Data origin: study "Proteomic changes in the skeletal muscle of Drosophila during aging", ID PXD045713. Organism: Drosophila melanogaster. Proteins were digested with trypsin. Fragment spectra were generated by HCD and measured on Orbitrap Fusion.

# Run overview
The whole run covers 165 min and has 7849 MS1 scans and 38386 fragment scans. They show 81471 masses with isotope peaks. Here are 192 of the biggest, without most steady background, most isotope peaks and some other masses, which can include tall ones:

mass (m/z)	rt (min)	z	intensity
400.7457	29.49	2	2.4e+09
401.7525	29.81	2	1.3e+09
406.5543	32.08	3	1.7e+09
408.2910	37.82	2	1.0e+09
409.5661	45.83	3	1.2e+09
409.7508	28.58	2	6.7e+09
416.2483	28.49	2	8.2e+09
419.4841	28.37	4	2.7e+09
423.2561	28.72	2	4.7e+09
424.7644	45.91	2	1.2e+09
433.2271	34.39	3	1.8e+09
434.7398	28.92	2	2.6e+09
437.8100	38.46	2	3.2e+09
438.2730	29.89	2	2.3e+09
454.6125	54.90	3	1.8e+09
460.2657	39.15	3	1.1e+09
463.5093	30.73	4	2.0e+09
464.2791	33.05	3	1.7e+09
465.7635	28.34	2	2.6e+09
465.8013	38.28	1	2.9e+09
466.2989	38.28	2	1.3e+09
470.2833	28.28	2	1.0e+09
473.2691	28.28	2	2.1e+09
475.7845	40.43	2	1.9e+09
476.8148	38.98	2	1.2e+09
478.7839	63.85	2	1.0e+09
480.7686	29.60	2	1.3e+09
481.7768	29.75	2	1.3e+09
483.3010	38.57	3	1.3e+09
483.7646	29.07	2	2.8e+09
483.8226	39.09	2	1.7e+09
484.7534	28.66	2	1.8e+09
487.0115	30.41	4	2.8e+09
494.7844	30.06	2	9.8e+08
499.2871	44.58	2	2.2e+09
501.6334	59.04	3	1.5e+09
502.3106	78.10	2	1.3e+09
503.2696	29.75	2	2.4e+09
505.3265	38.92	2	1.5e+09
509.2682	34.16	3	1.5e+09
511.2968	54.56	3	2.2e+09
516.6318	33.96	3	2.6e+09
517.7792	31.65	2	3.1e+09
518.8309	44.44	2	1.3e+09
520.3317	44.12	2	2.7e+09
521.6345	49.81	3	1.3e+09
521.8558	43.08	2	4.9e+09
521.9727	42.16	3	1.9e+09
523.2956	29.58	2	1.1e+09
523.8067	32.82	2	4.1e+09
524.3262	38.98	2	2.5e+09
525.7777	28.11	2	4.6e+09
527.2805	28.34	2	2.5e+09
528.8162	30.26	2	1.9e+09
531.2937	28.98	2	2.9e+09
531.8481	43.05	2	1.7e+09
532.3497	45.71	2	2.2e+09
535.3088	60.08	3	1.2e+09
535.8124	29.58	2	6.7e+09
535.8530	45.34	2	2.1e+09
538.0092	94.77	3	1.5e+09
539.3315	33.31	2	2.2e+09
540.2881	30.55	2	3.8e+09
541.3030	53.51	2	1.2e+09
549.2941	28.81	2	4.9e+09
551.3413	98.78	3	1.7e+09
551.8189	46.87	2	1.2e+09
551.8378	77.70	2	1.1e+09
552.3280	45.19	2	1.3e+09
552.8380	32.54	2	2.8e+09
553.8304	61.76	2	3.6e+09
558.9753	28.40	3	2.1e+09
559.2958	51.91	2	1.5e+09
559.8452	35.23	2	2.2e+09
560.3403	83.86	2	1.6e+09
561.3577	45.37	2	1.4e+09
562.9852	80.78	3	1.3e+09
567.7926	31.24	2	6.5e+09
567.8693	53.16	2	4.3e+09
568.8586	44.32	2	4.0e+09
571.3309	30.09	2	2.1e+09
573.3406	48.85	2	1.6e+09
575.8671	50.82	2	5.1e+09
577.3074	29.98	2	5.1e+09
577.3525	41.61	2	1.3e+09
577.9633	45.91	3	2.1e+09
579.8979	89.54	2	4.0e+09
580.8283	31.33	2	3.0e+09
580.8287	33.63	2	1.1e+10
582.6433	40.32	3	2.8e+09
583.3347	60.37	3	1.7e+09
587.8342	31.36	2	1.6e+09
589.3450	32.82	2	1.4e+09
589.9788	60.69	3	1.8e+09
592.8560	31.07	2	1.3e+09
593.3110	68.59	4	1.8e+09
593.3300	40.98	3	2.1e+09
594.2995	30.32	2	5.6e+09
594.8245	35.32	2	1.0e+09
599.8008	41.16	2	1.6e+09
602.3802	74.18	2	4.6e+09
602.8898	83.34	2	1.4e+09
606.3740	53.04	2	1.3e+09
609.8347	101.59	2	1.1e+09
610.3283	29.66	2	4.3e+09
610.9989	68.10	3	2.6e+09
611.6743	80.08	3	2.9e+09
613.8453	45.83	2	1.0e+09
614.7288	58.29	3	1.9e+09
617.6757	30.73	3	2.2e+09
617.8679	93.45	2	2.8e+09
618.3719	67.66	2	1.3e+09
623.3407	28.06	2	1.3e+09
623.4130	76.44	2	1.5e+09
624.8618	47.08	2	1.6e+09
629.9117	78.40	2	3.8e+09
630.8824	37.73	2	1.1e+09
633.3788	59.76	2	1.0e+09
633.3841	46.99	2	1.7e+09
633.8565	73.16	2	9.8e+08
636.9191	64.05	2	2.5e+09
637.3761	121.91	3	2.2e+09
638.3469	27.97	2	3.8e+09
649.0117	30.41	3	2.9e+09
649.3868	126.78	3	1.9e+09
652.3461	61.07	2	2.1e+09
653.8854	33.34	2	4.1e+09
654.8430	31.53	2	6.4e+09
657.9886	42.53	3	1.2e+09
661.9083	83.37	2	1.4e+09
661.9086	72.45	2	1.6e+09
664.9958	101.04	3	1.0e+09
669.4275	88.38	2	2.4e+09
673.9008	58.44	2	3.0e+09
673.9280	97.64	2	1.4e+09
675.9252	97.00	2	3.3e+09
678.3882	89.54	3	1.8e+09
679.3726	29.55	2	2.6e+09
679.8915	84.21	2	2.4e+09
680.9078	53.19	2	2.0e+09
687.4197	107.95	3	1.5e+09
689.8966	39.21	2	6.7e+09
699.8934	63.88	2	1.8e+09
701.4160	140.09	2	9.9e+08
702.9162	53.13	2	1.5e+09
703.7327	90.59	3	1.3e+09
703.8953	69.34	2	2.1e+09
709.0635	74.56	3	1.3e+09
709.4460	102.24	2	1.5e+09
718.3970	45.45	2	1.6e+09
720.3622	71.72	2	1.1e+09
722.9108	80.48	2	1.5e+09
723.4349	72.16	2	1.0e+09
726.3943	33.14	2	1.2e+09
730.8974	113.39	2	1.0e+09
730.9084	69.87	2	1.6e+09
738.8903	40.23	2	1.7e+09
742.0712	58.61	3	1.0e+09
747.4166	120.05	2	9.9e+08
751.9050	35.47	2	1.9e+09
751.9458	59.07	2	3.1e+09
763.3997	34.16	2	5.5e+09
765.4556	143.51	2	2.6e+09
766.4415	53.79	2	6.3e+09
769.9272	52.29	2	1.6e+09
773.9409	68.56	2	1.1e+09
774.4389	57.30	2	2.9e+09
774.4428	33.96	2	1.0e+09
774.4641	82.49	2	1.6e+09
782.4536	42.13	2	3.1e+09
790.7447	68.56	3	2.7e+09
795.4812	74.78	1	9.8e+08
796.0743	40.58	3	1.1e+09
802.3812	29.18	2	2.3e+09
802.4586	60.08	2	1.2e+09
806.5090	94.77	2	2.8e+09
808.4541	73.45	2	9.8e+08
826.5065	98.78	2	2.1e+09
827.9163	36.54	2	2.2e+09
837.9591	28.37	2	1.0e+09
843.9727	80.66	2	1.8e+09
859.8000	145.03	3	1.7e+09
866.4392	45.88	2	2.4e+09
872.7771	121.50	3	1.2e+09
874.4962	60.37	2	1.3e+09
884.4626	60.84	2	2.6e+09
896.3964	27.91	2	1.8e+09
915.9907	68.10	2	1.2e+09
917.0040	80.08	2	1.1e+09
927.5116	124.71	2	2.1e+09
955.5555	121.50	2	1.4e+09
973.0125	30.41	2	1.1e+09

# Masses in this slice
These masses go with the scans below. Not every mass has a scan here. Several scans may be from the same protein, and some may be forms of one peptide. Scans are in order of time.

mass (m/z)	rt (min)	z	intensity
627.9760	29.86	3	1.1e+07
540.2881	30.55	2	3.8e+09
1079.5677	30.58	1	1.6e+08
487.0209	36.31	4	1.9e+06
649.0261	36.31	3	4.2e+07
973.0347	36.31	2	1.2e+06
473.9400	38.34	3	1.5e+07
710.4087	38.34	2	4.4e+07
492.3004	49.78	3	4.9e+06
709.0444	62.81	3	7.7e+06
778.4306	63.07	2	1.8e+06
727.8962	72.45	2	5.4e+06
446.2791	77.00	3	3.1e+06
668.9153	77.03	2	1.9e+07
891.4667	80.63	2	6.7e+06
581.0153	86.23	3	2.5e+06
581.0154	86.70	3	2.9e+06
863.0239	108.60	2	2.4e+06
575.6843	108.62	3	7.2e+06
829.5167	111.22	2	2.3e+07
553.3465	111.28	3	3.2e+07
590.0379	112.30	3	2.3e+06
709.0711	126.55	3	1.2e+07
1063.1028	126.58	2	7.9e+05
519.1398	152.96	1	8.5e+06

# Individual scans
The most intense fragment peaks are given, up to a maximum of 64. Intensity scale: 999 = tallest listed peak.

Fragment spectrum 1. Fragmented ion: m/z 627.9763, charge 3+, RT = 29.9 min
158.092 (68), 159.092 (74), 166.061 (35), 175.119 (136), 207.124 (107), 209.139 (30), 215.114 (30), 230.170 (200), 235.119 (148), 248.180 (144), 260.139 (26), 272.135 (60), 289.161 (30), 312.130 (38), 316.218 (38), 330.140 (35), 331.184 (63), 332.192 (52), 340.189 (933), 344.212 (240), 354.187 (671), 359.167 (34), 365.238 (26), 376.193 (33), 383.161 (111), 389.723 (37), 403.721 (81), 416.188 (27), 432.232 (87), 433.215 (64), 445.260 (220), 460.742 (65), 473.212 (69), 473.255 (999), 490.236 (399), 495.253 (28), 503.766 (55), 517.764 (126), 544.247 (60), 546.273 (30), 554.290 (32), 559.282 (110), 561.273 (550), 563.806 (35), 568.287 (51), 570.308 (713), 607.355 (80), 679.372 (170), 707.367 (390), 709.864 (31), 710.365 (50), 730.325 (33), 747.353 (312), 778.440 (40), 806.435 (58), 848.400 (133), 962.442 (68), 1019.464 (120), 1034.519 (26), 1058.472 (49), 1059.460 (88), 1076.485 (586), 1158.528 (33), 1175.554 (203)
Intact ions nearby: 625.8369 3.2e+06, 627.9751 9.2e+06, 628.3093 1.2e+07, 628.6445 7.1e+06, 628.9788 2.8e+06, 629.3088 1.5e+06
Peptide: [TMT6plex]-NEPHVGGNTWAGGSGGR [very high, 99%]
Ions assigned: 473.255 = b2+, 570.308 = b3+, 354.187 = b4++, 1076.485 = y12+, 561.273 = y7+, 490.236 = y6+, 707.367 = b4+, 747.353 = y8+, 344.212 = b1+, 445.260 = a2+, 1175.554 = y13+, 230.170 = cleaved tag, 679.372 = a4+, 235.119 = int. PH, 175.119 = y1+, 848.400 = y9+, 517.764 = b8++, 1019.464 = y11+, 559.282 = b9-H2O++, 207.124 = int. PH-CO, 1059.460 = y12-NH3+, 432.232 = b6++, 403.721 = b5++, 159.092 = imm(W), 473.212 = y6-NH3+, 158.092 = y1-NH3+, 962.442 = y10+, 460.742 = b7++, 433.215 = y5+, 272.135 = y3-NH3+, 544.247 = y7-NH3+, 806.435 = b5+, 568.287 = b9++, 1058.472 = y12-H2O+, 778.440 = a5+, 316.218 = a1+, 330.140 = int. GGNT, 359.167 = y4-NH3+, 1158.528 = y13-NH3+, 730.325 = y8-NH3+, 376.193 = y4+, 289.161 = y3+, 215.114 = y2-NH3+, 416.188 = y5-NH3+, 1034.519 = b8+

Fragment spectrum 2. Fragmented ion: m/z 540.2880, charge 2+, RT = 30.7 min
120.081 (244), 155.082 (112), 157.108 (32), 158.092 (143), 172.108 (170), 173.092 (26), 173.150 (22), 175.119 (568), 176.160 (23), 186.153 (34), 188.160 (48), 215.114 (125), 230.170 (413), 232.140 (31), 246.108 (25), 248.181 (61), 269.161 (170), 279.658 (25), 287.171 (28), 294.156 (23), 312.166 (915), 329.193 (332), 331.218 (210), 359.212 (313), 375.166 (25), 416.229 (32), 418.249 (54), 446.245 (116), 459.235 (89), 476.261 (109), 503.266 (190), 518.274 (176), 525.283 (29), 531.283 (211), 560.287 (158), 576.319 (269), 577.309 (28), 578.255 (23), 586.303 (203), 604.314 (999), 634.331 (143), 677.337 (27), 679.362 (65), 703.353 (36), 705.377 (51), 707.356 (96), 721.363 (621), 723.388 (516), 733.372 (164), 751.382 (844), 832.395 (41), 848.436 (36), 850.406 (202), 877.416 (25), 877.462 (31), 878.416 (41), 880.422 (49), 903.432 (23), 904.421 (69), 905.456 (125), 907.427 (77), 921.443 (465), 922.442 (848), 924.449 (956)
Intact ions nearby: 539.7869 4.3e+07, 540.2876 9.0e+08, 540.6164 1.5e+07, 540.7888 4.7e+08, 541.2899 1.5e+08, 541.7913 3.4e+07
Peptide: [TMT6plex]-ESGTFPGR [very high, 99%]
Ions assigned: 604.314 = b4+, 312.166 = y3-NH3+, 751.382 = b5+, 721.363 = y7+, 175.119 = y1+, 723.388 = a5+, 230.170 = cleaved tag, 329.193 = y3+, 359.212 = b1+, 576.319 = a4+, 120.081 = imm(F), 531.283 = precursor-H2O++, 331.218 = a1+, 586.303 = b4-H2O+, 503.266 = b3+, 733.372 = b5-H2O+, 560.287 = y5-NH3+, 158.092 = y1-NH3+, 634.331 = y6+, 905.456 = b7+, 215.114 = y2-NH3+, 446.245 = b2+, 155.082 = int. PG, 476.261 = y4+, 459.235 = y4-NH3+, 418.249 = a2+, 703.353 = y7-H2O+, 848.436 = b6+, 157.108 = y1-H2O+, 877.462 = a7+, 232.140 = y2+, 577.309 = y5+, 246.108 = int. SGT

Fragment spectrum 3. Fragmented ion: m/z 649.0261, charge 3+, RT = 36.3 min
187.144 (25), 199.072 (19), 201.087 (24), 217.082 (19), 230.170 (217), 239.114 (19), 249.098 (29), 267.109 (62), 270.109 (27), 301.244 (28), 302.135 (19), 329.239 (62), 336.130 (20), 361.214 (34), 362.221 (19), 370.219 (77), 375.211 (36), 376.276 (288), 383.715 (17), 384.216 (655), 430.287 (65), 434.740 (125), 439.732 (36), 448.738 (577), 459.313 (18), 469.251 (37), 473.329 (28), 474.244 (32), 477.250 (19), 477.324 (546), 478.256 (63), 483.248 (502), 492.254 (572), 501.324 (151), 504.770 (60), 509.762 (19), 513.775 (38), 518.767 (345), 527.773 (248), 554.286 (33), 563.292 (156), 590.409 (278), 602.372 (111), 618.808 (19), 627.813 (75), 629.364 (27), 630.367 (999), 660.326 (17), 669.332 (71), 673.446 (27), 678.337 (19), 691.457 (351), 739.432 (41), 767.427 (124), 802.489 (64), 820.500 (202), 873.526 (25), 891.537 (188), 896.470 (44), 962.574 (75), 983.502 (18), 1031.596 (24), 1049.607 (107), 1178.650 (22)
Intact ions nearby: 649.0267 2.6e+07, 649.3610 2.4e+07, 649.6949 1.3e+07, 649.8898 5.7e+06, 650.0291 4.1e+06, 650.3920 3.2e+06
Peptide: [TMT6plex]-VTAEHESAAETLTK[TMT6plex] [very high, 99%]
Ions assigned: 630.367 = b4+, 384.216 = b5++, 448.738 = b6++, 492.254 = b7++, 477.324 = y2+, 483.248 = b7-H2O++, 691.457 = y4+, 518.767 = b8-H2O++, 376.276 = y1+, 590.409 = y3+, 527.773 = b8++, 230.170 = cleaved tag, 820.500 = y5+, 891.537 = y6+, 563.292 = b9++, 501.324 = b3+, 767.427 = b5+, 602.372 = a4+, 1049.607 = y8+, 627.813 = b10++, 962.574 = y7+, 669.332 = b11-H2O++, 430.287 = b2+, 802.489 = y5-H2O+, 267.109 = int. EH, 329.239 = b1+, 896.470 = b6+, 739.432 = a5+, 375.211 = b5-H2O++, 439.732 = b6-H2O++, 554.286 = b9-H2O++, 249.098 = int. EH-H2O, 473.329 = a3+, 301.244 = a1+, 673.446 = y4-H2O+, 873.526 = y6-H2O+, 1031.596 = y8-H2O+, 201.087 = int. AE, 1178.650 = y9+, 618.808 = b10-H2O++, 199.072 = int. ES-H2O, 678.337 = b11++, 217.082 = int. ES, 239.114 = int. EH-CO, 302.135 = int. TAE, 459.313 = y2-H2O+, 983.502 = b7+

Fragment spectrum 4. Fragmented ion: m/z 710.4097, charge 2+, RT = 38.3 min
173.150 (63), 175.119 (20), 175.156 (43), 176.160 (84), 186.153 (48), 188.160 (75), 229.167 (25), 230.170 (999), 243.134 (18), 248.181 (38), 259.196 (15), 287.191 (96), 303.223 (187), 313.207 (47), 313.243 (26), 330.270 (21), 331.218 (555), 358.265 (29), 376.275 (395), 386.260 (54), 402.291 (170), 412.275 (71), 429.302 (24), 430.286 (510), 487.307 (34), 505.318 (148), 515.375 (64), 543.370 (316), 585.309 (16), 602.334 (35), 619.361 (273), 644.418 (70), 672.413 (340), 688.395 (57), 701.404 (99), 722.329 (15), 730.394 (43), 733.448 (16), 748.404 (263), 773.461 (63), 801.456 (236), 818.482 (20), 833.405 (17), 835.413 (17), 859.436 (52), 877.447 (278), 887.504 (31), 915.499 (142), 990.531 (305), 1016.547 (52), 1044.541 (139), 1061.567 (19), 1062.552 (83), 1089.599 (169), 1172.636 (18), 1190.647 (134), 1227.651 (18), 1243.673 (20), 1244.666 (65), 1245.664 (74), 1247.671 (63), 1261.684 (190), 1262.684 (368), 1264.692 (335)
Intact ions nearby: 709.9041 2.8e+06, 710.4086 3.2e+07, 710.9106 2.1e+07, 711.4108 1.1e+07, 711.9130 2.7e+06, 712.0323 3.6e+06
Peptide: [TMT6plex]-TVLEENEK[TMT6plex] [very high, 99%]
Ions assigned: 230.170 = cleaved tag, 331.218 = b1+, 430.286 = b2+, 376.275 = y1+, 672.413 = b4+, 543.370 = b3+, 990.531 = y6+, 877.447 = y5+, 619.361 = y3+, 748.404 = y4+, 801.456 = b5+, 303.223 = a1+, 402.291 = a2+, 1089.599 = y7+, 505.318 = y2+, 915.499 = b6+, 1044.541 = b7+, 701.404 = precursor-H2O++, 412.275 = b2-H2O+, 644.418 = a4+, 515.375 = a3+, 773.461 = a5+, 859.436 = y5-H2O+, 1016.547 = a7+, 730.394 = y4-H2O+, 602.334 = y3-NH3+, 487.307 = y2-H2O+, 887.504 = a6+, 358.265 = y1-H2O+, 243.134 = int. LE

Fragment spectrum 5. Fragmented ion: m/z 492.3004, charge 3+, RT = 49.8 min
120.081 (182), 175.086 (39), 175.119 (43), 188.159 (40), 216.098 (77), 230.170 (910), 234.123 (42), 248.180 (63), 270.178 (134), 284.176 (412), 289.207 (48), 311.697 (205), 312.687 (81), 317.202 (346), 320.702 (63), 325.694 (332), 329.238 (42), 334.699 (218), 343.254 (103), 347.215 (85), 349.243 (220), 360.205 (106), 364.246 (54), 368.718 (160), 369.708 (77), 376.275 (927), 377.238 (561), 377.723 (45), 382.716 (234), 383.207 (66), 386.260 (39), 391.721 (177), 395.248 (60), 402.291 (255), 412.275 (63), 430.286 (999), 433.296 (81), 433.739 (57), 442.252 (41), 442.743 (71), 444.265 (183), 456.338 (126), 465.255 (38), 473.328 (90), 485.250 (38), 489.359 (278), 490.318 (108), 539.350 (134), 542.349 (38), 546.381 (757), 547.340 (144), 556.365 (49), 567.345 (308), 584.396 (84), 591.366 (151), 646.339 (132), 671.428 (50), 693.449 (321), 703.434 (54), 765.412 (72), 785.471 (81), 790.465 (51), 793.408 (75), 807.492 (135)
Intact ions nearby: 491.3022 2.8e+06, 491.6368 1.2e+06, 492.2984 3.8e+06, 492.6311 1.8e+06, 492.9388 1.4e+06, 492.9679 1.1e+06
Peptide: [TMT6plex]-SIHTNFGIK[TMT6plex] [high, 90%]
Ions assigned: 430.286 = b2+, 376.275 = y1+, 230.170 = cleaved tag, 546.381 = y3+, 284.176 = b3++, 317.202 = b1+, 325.694 = b4-H2O++, 693.449 = y4+, 567.345 = b3+, 489.359 = y2+, 402.291 = a2+, 382.716 = b5-H2O++, 334.699 = b4++, 120.081 = imm(F), 391.721 = b5++, 807.492 = y5+, 539.350 = a3+, 216.098 = int. TN, 765.412 = b5-NH3+, 383.207 = b5-NH3++, 412.275 = b2-H2O+, 790.465 = y5-NH3+, 289.207 = a1+, 465.255 = b6++, 485.250 = b7-NH3++

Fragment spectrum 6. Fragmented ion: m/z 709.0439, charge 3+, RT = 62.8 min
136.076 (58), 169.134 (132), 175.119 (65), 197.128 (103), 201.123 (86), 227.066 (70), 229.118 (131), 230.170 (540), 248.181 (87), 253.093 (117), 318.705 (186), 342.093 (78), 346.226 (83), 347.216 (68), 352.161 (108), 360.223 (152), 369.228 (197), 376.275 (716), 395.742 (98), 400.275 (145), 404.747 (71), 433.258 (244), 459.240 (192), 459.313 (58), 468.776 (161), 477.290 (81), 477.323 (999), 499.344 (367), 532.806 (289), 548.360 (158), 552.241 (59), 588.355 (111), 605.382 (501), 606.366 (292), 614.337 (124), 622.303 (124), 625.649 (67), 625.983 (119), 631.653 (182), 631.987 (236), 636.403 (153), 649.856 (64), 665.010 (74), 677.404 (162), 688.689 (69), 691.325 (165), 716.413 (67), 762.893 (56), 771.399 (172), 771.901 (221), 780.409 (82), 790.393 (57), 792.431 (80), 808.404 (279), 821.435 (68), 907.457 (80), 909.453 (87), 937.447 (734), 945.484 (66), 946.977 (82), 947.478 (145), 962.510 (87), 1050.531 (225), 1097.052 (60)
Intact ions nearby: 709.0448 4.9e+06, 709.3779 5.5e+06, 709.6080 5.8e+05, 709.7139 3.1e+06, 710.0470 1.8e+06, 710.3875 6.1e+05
Peptide: [TMT6plex]-NDYSVELIDNQGATK[TMT6plex] [very high, 99%]
Ions assigned: 477.323 = y2+, 937.447 = b6+, 376.275 = y1+, 230.170 = cleaved tag, 605.382 = y4+, 808.404 = b5+, 1050.531 = b7+, 459.240 = b2+, 691.325 = b4-H2O+, 548.360 = y3+, 229.118 = int. VE, 622.303 = b3+, 588.355 = y4-NH3+, 909.453 = a6+, 962.510 = y7+, 201.123 = int. VE-CO, 780.409 = a5+, 716.413 = y5-NH3+, 945.484 = y7-NH3+, 459.313 = y2-H2O+, 136.076 = imm(Y), 790.393 = b5-H2O+

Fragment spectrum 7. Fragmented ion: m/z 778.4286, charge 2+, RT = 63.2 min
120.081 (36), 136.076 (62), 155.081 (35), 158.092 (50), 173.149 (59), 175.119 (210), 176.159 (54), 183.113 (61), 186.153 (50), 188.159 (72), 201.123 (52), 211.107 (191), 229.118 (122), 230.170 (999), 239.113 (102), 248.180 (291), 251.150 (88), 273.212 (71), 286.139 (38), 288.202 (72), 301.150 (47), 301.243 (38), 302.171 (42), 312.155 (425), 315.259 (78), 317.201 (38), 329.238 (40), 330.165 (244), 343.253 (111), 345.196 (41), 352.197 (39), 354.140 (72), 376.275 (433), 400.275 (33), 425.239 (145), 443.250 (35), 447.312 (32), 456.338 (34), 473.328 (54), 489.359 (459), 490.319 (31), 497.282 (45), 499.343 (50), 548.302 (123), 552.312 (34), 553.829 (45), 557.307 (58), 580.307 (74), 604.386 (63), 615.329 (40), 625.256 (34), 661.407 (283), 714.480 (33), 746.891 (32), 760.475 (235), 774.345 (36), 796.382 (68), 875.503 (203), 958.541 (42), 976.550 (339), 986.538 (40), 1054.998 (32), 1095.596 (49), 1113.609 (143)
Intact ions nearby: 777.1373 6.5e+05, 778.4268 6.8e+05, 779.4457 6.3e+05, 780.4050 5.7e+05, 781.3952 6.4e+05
Peptide: [Acetyl]-SVTLHTDVGDLK[TMT6plex] [very high, 99%]
Ions assigned: 230.170 = cleaved tag, 489.359 = y2+, 376.275 = y1+, 312.155 = b3-H2O+, 976.550 = y7+, 661.407 = y4+, 330.165 = b3+, 760.475 = y5+, 875.503 = y6+, 211.107 = b2-H2O+, 425.239 = b4-H2O+, 1113.609 = y8+, 548.302 = y8-H2O++, 229.118 = b2+, 239.113 = int. HT, 251.150 = int. LH, 580.307 = b5+, 354.140 = int. HTD, 796.382 = b7+, 604.386 = y3+, 557.307 = y8++, 201.123 = a2+, 1095.596 = y8-H2O+, 302.171 = a3+, 958.541 = y7-H2O+, 352.197 = int. TLH, 286.139 = int. GDL, 443.250 = b4+, 552.312 = a5+

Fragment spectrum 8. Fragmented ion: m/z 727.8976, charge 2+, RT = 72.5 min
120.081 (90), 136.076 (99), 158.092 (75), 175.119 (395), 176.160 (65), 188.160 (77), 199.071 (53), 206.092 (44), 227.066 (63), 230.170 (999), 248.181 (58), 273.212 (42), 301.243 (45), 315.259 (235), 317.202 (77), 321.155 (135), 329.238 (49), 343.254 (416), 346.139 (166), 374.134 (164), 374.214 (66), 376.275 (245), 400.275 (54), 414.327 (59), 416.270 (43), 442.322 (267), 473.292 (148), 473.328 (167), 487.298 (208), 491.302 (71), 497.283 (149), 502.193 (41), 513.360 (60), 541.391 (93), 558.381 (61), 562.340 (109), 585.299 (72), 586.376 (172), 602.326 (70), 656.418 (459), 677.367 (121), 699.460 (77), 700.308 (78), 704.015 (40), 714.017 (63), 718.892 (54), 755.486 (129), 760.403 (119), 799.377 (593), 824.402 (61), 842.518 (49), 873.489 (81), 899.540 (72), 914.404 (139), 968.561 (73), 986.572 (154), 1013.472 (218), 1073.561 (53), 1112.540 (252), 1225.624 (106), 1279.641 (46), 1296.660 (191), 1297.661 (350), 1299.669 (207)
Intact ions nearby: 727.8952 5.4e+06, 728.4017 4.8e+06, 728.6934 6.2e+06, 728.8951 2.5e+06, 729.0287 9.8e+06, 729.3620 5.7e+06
Peptide: [TMT6plex]-LVVDVSGSMYR [very high, 99%]
Ions assigned: 230.170 = cleaved tag, 799.377 = y7+, 656.418 = b4+, 343.254 = b1+, 175.119 = y1+, 442.322 = b2+, 1112.540 = y10+, 315.259 = a1+, 1013.472 = y9+, 986.572 = b8+, 914.404 = y8+, 321.155 = y2-NH3+, 755.486 = b5+, 136.076 = imm(Y), 541.391 = b3+, 700.308 = y6+, 158.092 = y1-NH3+, 968.561 = b8-H2O+, 899.540 = b7+, 414.327 = a2+, 718.892 = precursor-H2O++, 842.518 = b6+

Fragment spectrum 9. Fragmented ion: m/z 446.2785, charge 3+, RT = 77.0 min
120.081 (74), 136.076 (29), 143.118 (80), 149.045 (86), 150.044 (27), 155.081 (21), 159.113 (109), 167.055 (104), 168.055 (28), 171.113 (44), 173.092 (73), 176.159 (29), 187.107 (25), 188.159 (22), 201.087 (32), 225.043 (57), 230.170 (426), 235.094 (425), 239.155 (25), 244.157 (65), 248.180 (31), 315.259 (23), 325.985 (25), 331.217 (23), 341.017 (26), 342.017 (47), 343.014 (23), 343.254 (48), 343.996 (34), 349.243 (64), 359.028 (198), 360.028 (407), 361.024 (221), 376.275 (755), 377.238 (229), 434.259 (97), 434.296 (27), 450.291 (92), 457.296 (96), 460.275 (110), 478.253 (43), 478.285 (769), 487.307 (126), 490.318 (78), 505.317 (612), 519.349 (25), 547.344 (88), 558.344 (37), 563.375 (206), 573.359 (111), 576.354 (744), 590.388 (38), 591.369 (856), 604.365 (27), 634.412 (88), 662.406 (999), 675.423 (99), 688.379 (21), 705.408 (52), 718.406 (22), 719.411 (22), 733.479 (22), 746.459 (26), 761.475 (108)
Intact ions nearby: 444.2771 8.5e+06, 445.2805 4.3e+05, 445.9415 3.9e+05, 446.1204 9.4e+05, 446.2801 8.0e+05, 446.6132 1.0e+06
Peptide: [TMT6plex]-FTIAVAEK[TMT6plex] [very high, 99%]
Ions assigned: 662.406 = b4+, 591.369 = b3+, 478.285 = b2+, 376.275 = y1+, 576.354 = y3+, 505.317 = y2+, 230.170 = cleaved tag, 377.238 = b1+, 563.375 = a3+, 487.307 = y2-H2O+, 573.359 = b3-H2O+, 460.275 = b2-H2O+, 761.475 = b5+, 675.423 = y4+, 450.291 = a2+, 634.412 = a4+, 143.118 = int. AV-CO, 120.081 = imm(F), 173.092 = int. AE-CO, 244.157 = y2-H2O++, 349.243 = a1+, 171.113 = int. AV, 558.344 = y3-H2O+, 201.087 = int. AE, 746.459 = y5+, 733.479 = a5+

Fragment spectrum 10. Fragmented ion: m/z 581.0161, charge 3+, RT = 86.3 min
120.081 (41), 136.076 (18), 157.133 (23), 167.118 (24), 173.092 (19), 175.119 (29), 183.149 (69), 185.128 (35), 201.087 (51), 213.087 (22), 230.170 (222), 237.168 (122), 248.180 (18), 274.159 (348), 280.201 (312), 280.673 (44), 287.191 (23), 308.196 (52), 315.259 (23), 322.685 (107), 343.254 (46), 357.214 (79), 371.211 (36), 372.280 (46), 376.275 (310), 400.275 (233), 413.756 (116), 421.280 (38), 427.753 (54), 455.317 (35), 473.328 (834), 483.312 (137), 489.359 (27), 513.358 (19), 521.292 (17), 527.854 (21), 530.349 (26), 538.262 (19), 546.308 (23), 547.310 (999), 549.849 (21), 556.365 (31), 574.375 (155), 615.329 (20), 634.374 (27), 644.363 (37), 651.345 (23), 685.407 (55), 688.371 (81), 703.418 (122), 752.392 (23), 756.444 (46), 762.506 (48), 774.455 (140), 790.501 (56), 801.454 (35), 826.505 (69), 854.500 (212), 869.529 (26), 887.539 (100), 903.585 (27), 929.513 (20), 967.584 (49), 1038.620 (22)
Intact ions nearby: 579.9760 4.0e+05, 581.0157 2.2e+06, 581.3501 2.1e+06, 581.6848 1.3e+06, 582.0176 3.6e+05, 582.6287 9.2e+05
Peptide: [TMT6plex]-GIM[Oxidation]PPILAETPK[TMT6plex] [very high, 99%]
Ions assigned: 547.310 = b3+, 473.328 = y2+, 376.275 = y1+, 400.275 = b2+, 230.170 = cleaved tag, 854.500 = b6+, 574.375 = y3+, 774.455 = y5+, 483.312 = b3-CH4SO+, 237.168 = y2++, 703.418 = y4+, 887.539 = y6+, 826.505 = a6+, 790.501 = b6-CH4SO+, 685.407 = y4-H2O+, 308.196 = int. PPI, 201.087 = int. AE, 967.584 = b7+, 372.280 = a2+, 756.444 = y5-H2O+, 421.280 = int. PPIL, 644.363 = b4+, 185.128 = int. LA, 455.317 = y2-H2O+, 556.365 = y3-H2O+, 903.585 = b7-CH4SO+, 869.529 = y6-H2O+, 157.133 = int. LA-CO, 287.191 = b1+, 1038.620 = b8+, 173.092 = int. AE-CO

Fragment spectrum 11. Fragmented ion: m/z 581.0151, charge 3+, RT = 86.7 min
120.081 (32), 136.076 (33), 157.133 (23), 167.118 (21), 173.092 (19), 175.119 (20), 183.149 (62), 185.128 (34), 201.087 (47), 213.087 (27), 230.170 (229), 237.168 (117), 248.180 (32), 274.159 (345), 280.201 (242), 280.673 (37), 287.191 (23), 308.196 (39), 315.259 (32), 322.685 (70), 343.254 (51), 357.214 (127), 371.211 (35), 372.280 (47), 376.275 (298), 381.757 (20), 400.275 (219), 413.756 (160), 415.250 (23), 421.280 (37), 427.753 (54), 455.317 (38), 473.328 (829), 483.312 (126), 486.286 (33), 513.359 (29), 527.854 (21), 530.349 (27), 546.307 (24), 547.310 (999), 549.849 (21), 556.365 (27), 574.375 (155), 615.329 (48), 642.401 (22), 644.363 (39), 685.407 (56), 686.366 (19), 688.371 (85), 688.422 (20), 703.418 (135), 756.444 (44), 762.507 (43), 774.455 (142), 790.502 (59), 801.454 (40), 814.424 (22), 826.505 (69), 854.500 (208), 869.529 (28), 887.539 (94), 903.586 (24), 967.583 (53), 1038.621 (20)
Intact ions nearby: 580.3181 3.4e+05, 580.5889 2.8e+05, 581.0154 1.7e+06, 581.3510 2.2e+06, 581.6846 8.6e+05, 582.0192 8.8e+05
Same precursor as scan 10 and at about the same time. Recurring here: that scan's b8+, y1+, y2+, y2++, y3+, y4+, y5+ and y6+.
Peptide: [TMT6plex]-GIM[Oxidation]PPILAETPK[TMT6plex] [very high, 99%]
Ions assigned: 547.310 = b3+, 473.328 = y2+, 376.275 = y1+, 230.170 = cleaved tag, 400.275 = b2+, 854.500 = b6+, 574.375 = y3+, 774.455 = y5+, 703.418 = y4+, 483.312 = b3-CH4SO+, 237.168 = y2++, 887.539 = y6+, 826.505 = a6+, 790.502 = b6-CH4SO+, 685.407 = y4-H2O+, 967.583 = b7+, 201.087 = int. AE, 372.280 = a2+, 756.444 = y5-H2O+, 644.363 = b4+, 308.196 = int. PPI, 455.317 = y2-H2O+, 421.280 = int. PPIL, 185.128 = int. LA, 869.529 = y6-H2O+, 556.365 = y3-H2O+, 903.586 = b7-CH4SO+, 157.133 = int. LA-CO, 287.191 = b1+, 1038.621 = b8+, 173.092 = int. AE-CO

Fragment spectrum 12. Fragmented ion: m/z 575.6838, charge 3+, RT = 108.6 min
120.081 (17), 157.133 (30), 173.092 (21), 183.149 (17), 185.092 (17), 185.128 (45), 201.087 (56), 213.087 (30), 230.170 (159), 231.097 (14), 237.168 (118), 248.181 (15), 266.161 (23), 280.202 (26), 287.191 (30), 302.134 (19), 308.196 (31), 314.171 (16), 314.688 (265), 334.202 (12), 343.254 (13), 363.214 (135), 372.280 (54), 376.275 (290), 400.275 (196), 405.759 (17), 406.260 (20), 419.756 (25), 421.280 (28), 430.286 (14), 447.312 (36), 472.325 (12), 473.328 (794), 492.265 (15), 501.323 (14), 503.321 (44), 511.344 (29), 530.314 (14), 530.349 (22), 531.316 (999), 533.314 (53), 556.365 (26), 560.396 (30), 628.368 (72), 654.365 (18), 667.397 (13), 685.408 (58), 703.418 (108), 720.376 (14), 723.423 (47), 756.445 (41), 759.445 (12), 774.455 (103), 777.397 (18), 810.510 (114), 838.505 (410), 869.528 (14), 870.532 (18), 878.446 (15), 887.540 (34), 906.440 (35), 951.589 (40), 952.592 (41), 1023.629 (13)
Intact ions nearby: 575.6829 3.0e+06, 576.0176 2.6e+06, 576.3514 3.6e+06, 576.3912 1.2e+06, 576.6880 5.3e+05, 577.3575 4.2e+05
Relative to scan 11, the neutral mass is about 15.99 Da lighter. Recurring here: that scan's b1+, b2+, y1+, y2+, y2++, y4+, y5+ and y6+. Shifted by that mass: scan 11's b3+ to 531.316, b4+ to 628.368, b6+ to 838.505, b7+ to 951.589.
Peptide: [TMT6plex]-GIMPPILAETPK[TMT6plex] [very high, 99%]
Ions assigned: 531.316 = b3+, 473.328 = y2+, 838.505 = b6+, 376.275 = y1+, 400.275 = b2+, 230.170 = cleaved tag, 237.168 = y2++, 810.510 = a6+, 703.418 = y4+, 774.455 = y5+, 628.368 = b4+, 685.408 = y4-H2O+, 201.087 = int. AE, 372.280 = a2+, 185.128 = int. LA, 503.321 = a3+, 756.445 = y5-H2O+, 952.592 = b7+ isotope, 951.589 = b7+, 887.540 = y6+, 308.196 = int. PPI, 287.191 = b1+, 157.133 = int. LA-CO, 213.087 = int. ET-H2O, 421.280 = int. PPIL, 556.365 = y3-H2O+, 173.092 = int. AE-CO, 302.134 = int. AET, 314.171 = int. LAE, 869.528 = y6-H2O+, 231.097 = int. ET

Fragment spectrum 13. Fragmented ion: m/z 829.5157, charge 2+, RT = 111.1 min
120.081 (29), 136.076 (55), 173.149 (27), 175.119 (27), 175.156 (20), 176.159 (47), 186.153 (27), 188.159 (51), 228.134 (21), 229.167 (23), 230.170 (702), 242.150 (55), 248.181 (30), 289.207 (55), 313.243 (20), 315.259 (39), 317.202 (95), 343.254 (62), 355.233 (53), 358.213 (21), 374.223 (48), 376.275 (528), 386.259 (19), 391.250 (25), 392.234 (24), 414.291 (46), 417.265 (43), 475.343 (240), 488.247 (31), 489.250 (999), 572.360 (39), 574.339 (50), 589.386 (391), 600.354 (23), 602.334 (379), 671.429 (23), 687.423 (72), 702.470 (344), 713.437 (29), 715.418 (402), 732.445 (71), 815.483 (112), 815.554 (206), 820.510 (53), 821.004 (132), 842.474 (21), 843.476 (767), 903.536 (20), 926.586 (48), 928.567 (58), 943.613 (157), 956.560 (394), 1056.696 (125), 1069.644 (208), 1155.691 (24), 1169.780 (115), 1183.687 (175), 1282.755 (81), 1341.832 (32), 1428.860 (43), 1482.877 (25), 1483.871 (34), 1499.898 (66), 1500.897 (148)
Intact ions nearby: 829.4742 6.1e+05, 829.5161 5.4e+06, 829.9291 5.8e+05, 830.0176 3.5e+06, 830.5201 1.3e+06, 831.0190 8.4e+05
Peptide: [TMT6plex]-SGDILQIINVK[TMT6plex] [very high, 99%]
Ions assigned: 489.250 = b3+, 843.476 = b6+, 230.170 = cleaved tag, 376.275 = y1+, 715.418 = b5+, 956.560 = b7+, 589.386 = y3+, 602.334 = b4+, 702.470 = y4+, 475.343 = y2+, 1069.644 = b8+, 815.554 = y5+, 1183.687 = b9+, 943.613 = y6+, 821.004 = precursor-NH3++, 1056.696 = y7+, 1169.780 = y8+, 815.483 = a6+, 317.202 = b1+, 1282.755 = b10+, 687.423 = a5+, 928.567 = a7+, 289.207 = a1+, 242.150 = int. LQ, 820.510 = precursor-H2O++, 355.233 = int. ILQ, 574.339 = a4+, 374.223 = b2+, 926.586 = y6-NH3+, 572.360 = y3-NH3+, 1341.832 = y10+, 1155.691 = a9+, 228.134 = int. IN

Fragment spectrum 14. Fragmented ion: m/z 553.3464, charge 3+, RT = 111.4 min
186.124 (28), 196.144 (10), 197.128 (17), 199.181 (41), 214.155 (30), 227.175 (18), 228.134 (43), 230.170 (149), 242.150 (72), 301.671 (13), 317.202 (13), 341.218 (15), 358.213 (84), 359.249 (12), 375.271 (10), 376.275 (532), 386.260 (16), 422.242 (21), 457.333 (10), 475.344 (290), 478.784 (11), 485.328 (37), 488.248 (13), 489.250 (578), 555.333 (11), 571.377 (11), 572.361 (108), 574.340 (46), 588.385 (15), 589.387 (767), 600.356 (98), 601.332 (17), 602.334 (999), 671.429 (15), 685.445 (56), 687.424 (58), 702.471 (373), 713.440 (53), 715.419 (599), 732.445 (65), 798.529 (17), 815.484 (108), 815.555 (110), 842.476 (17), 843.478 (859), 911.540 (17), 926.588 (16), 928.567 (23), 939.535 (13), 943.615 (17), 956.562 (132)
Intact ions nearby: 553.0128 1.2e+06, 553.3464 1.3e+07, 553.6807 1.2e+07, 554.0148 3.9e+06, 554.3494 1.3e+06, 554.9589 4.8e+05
Same neutral mass as scan 13, at another charge and at about the same time. Shared peaks include that scan's b6+, b7+, y1+, y2+, y3+, y4+, y5+ and y6+.
Peptide: [TMT6plex]-SGDILQIINVK[TMT6plex] [very high, 99%]
Ions assigned: 602.334 = b4+, 843.478 = b6+, 589.387 = y3+, 715.419 = b5+, 489.250 = b3+, 376.275 = y1+, 702.471 = y4+, 475.344 = y2+, 230.170 = cleaved tag, 956.562 = b7+, 815.555 = y5+, 815.484 = a6+, 572.361 = y3-NH3+, 242.150 = int. LQ, 687.424 = a5+, 685.445 = y4-NH3+, 574.340 = a4+, 228.134 = int. IN, 199.181 = int. IL-CO, 214.155 = int. LQ-CO, 928.567 = a7+, 227.175 = int. IL, 798.529 = y5-NH3+, 943.615 = y6+, 926.588 = y6-NH3+, 341.218 = int. IIN, 939.535 = b7-NH3+, 317.202 = b1+, 359.249 = y1-NH3+, 571.377 = y3-H2O+, 457.333 = y2-H2O+

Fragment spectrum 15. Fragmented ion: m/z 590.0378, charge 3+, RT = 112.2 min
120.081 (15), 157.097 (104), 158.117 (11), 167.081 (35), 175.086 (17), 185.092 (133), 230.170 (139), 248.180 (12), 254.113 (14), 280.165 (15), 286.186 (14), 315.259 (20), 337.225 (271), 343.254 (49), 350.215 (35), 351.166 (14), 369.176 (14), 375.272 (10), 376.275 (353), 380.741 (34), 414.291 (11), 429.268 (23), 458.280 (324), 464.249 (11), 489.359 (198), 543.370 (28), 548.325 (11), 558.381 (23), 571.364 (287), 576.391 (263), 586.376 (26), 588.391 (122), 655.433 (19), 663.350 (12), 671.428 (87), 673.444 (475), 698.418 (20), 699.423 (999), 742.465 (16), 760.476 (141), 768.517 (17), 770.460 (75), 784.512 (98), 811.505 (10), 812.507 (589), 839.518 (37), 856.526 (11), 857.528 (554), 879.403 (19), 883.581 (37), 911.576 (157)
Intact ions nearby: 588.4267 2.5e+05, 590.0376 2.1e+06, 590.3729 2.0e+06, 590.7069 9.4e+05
Peptide: [TMT6plex]-LDIQLVPSPSIK[TMT6plex] [very high, 99%]
Ions assigned: 699.423 = b4+, 812.507 = b5+, 857.528 = y6+, 673.444 = y4+, 376.275 = y1+, 458.280 = b2+, 571.364 = b3+, 337.225 = y4++, 576.391 = y3+, 489.359 = y2+, 911.576 = b6+, 760.476 = y5+, 230.170 = cleaved tag, 185.092 = int. PS, 157.097 = int. PS-CO, 784.512 = a5+, 671.428 = a4+, 343.254 = b1+, 883.581 = a6+, 839.518 = y6-H2O+, 167.081 = int. PS-H2O, 380.741 = y5++, 543.370 = a3+, 429.268 = y6++, 558.381 = y3-H2O+, 315.259 = a1+, 655.433 = y4-H2O+, 742.465 = y5-H2O+, 369.176 = int. PSPS

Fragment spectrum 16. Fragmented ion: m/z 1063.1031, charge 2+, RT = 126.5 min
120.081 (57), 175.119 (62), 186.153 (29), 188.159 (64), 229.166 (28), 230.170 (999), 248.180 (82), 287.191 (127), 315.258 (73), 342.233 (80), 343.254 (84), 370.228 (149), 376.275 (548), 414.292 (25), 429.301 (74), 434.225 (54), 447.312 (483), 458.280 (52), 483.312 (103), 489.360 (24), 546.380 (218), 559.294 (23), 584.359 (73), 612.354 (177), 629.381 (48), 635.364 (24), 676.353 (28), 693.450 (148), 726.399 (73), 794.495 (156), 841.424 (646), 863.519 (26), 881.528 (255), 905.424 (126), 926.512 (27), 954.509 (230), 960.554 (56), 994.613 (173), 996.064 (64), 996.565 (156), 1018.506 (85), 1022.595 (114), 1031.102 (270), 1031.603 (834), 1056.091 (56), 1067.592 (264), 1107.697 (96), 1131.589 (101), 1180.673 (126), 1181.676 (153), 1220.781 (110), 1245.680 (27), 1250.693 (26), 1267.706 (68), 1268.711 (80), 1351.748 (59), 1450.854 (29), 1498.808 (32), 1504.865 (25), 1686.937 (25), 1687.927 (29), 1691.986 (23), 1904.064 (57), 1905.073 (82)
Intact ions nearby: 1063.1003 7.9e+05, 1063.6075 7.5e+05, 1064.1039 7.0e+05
Peptide: [TMT6plex]-GM[Oxidation]LENDLLLSTFVAK[TMT6plex] [very high, 99%]
Ions assigned: 230.170 = cleaved tag, 841.424 = b6-CH4SO+, 376.275 = y1+, 447.312 = y2+, 1031.102 = precursor-CH4SO++, 1067.592 = b8-CH4SO+, 881.528 = y6+, 954.509 = b7-CH4SO+, 546.380 = y3+, 612.354 = b4-CH4SO+, 994.613 = y7+, 794.495 = y5+, 1181.676 = b9-CH4SO+ isotope, 370.228 = b2-CH4SO+, 693.450 = y4+, 287.191 = b1+, 905.424 = b6+, 1180.673 = b9-CH4SO+, 1220.781 = y9+, 483.312 = b3-CH4SO+, 1131.589 = b8+, 1107.697 = y8+, 1018.506 = b7+, 1268.711 = b10-CH4SO+ isotope, 429.301 = y2-H2O+, 726.399 = b5-CH4SO+, 1267.706 = b10-CH4SO+, 120.081 = imm(F), 434.225 = b2+, 676.353 = b4+, 863.519 = y6-H2O+, 1691.986 = y13+

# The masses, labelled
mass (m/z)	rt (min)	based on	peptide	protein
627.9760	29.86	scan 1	[TMT6plex]-NEPHVGGNTWAGGSGGR	c12.2
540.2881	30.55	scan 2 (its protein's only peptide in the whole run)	[TMT6plex]-ESGTFPGR	Cytochrome c oxidase subunit 6B1 (C1C592) (rests on one peptide)
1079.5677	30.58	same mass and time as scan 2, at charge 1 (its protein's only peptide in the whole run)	[TMT6plex]-ESGTFPGR	Cytochrome c oxidase subunit 6B1 (C1C592) (rests on one peptide)
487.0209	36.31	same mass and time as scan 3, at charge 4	[TMT6plex]-VTAEHESAAETLTK[TMT6plex]	nwk
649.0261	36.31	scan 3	[TMT6plex]-VTAEHESAAETLTK[TMT6plex]	nwk
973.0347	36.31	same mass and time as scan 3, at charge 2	[TMT6plex]-VTAEHESAAETLTK[TMT6plex]	nwk
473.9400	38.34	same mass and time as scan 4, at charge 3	[TMT6plex]-TVLEENEK[TMT6plex]	nwk
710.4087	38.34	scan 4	[TMT6plex]-TVLEENEK[TMT6plex]	nwk
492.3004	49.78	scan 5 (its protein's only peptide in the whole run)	[TMT6plex]-SIHTNFGIK[TMT6plex]	mesh (rests on one peptide)
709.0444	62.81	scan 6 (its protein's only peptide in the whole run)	[TMT6plex]-NDYSVELIDNQGATK[TMT6plex]	IP05946p (Q4QPZ8) (rests on one peptide)
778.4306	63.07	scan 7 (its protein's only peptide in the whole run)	[Acetyl]-SVTLHTDVGDLK[TMT6plex]	Peptidyl-prolyl cis-trans isomerase (B6IDS9) (rests on one peptide)
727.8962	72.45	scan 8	[TMT6plex]-LVVDVSGSMYR	c12.2
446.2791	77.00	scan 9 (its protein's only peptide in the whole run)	[TMT6plex]-FTIAVAEK[TMT6plex]	scpr-A-RA (rests on one peptide)
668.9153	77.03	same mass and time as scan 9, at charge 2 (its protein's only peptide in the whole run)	[TMT6plex]-FTIAVAEK[TMT6plex]	scpr-A-RA (rests on one peptide)
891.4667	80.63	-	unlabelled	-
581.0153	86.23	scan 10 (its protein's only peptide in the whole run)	[TMT6plex]-GIM[Oxidation]PPILAETPK[TMT6plex]	Mitochondrial 2-oxodicarboxylate carrier (Q9V3T2) (rests on one peptide)
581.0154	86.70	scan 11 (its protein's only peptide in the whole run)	[TMT6plex]-GIM[Oxidation]PPILAETPK[TMT6plex]	Mitochondrial 2-oxodicarboxylate carrier (Q9V3T2) (rests on one peptide)
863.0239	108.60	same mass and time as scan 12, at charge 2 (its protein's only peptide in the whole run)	[TMT6plex]-GIMPPILAETPK[TMT6plex]	Mitochondrial 2-oxodicarboxylate carrier (Q9V3T2) (rests on one peptide)
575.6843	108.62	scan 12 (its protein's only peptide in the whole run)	[TMT6plex]-GIMPPILAETPK[TMT6plex]	Mitochondrial 2-oxodicarboxylate carrier (Q9V3T2) (rests on one peptide)
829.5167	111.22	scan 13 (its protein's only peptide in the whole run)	[TMT6plex]-SGDILQIINVK[TMT6plex]	vari (rests on one peptide)
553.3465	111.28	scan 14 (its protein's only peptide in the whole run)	[TMT6plex]-SGDILQIINVK[TMT6plex]	vari (rests on one peptide)
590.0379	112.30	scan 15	[TMT6plex]-LDIQLVPSPSIK[TMT6plex]	c12.2
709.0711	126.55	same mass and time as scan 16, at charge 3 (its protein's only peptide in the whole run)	[TMT6plex]-GM[Oxidation]LENDLLLSTFVAK[TMT6plex]	CG12895 (rests on one peptide)
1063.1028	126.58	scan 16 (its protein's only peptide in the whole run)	[TMT6plex]-GM[Oxidation]LENDLLLSTFVAK[TMT6plex]	CG12895 (rests on one peptide)
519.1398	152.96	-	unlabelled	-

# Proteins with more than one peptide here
- Scans 1, 8 and 15: 3 peptides of von Willebrand factor A domain-containing protein 8 (c12.2, M9PHH0). These scans cover residues 368-379, 1059-1075 and 1216-1226 of its 1403 residues.
- Scans 3 and 4: 2 peptides of Protein nervous wreck (nwk, X2JAU8). These scans cover residues 92-99 and 319-332 of its 1075 residues.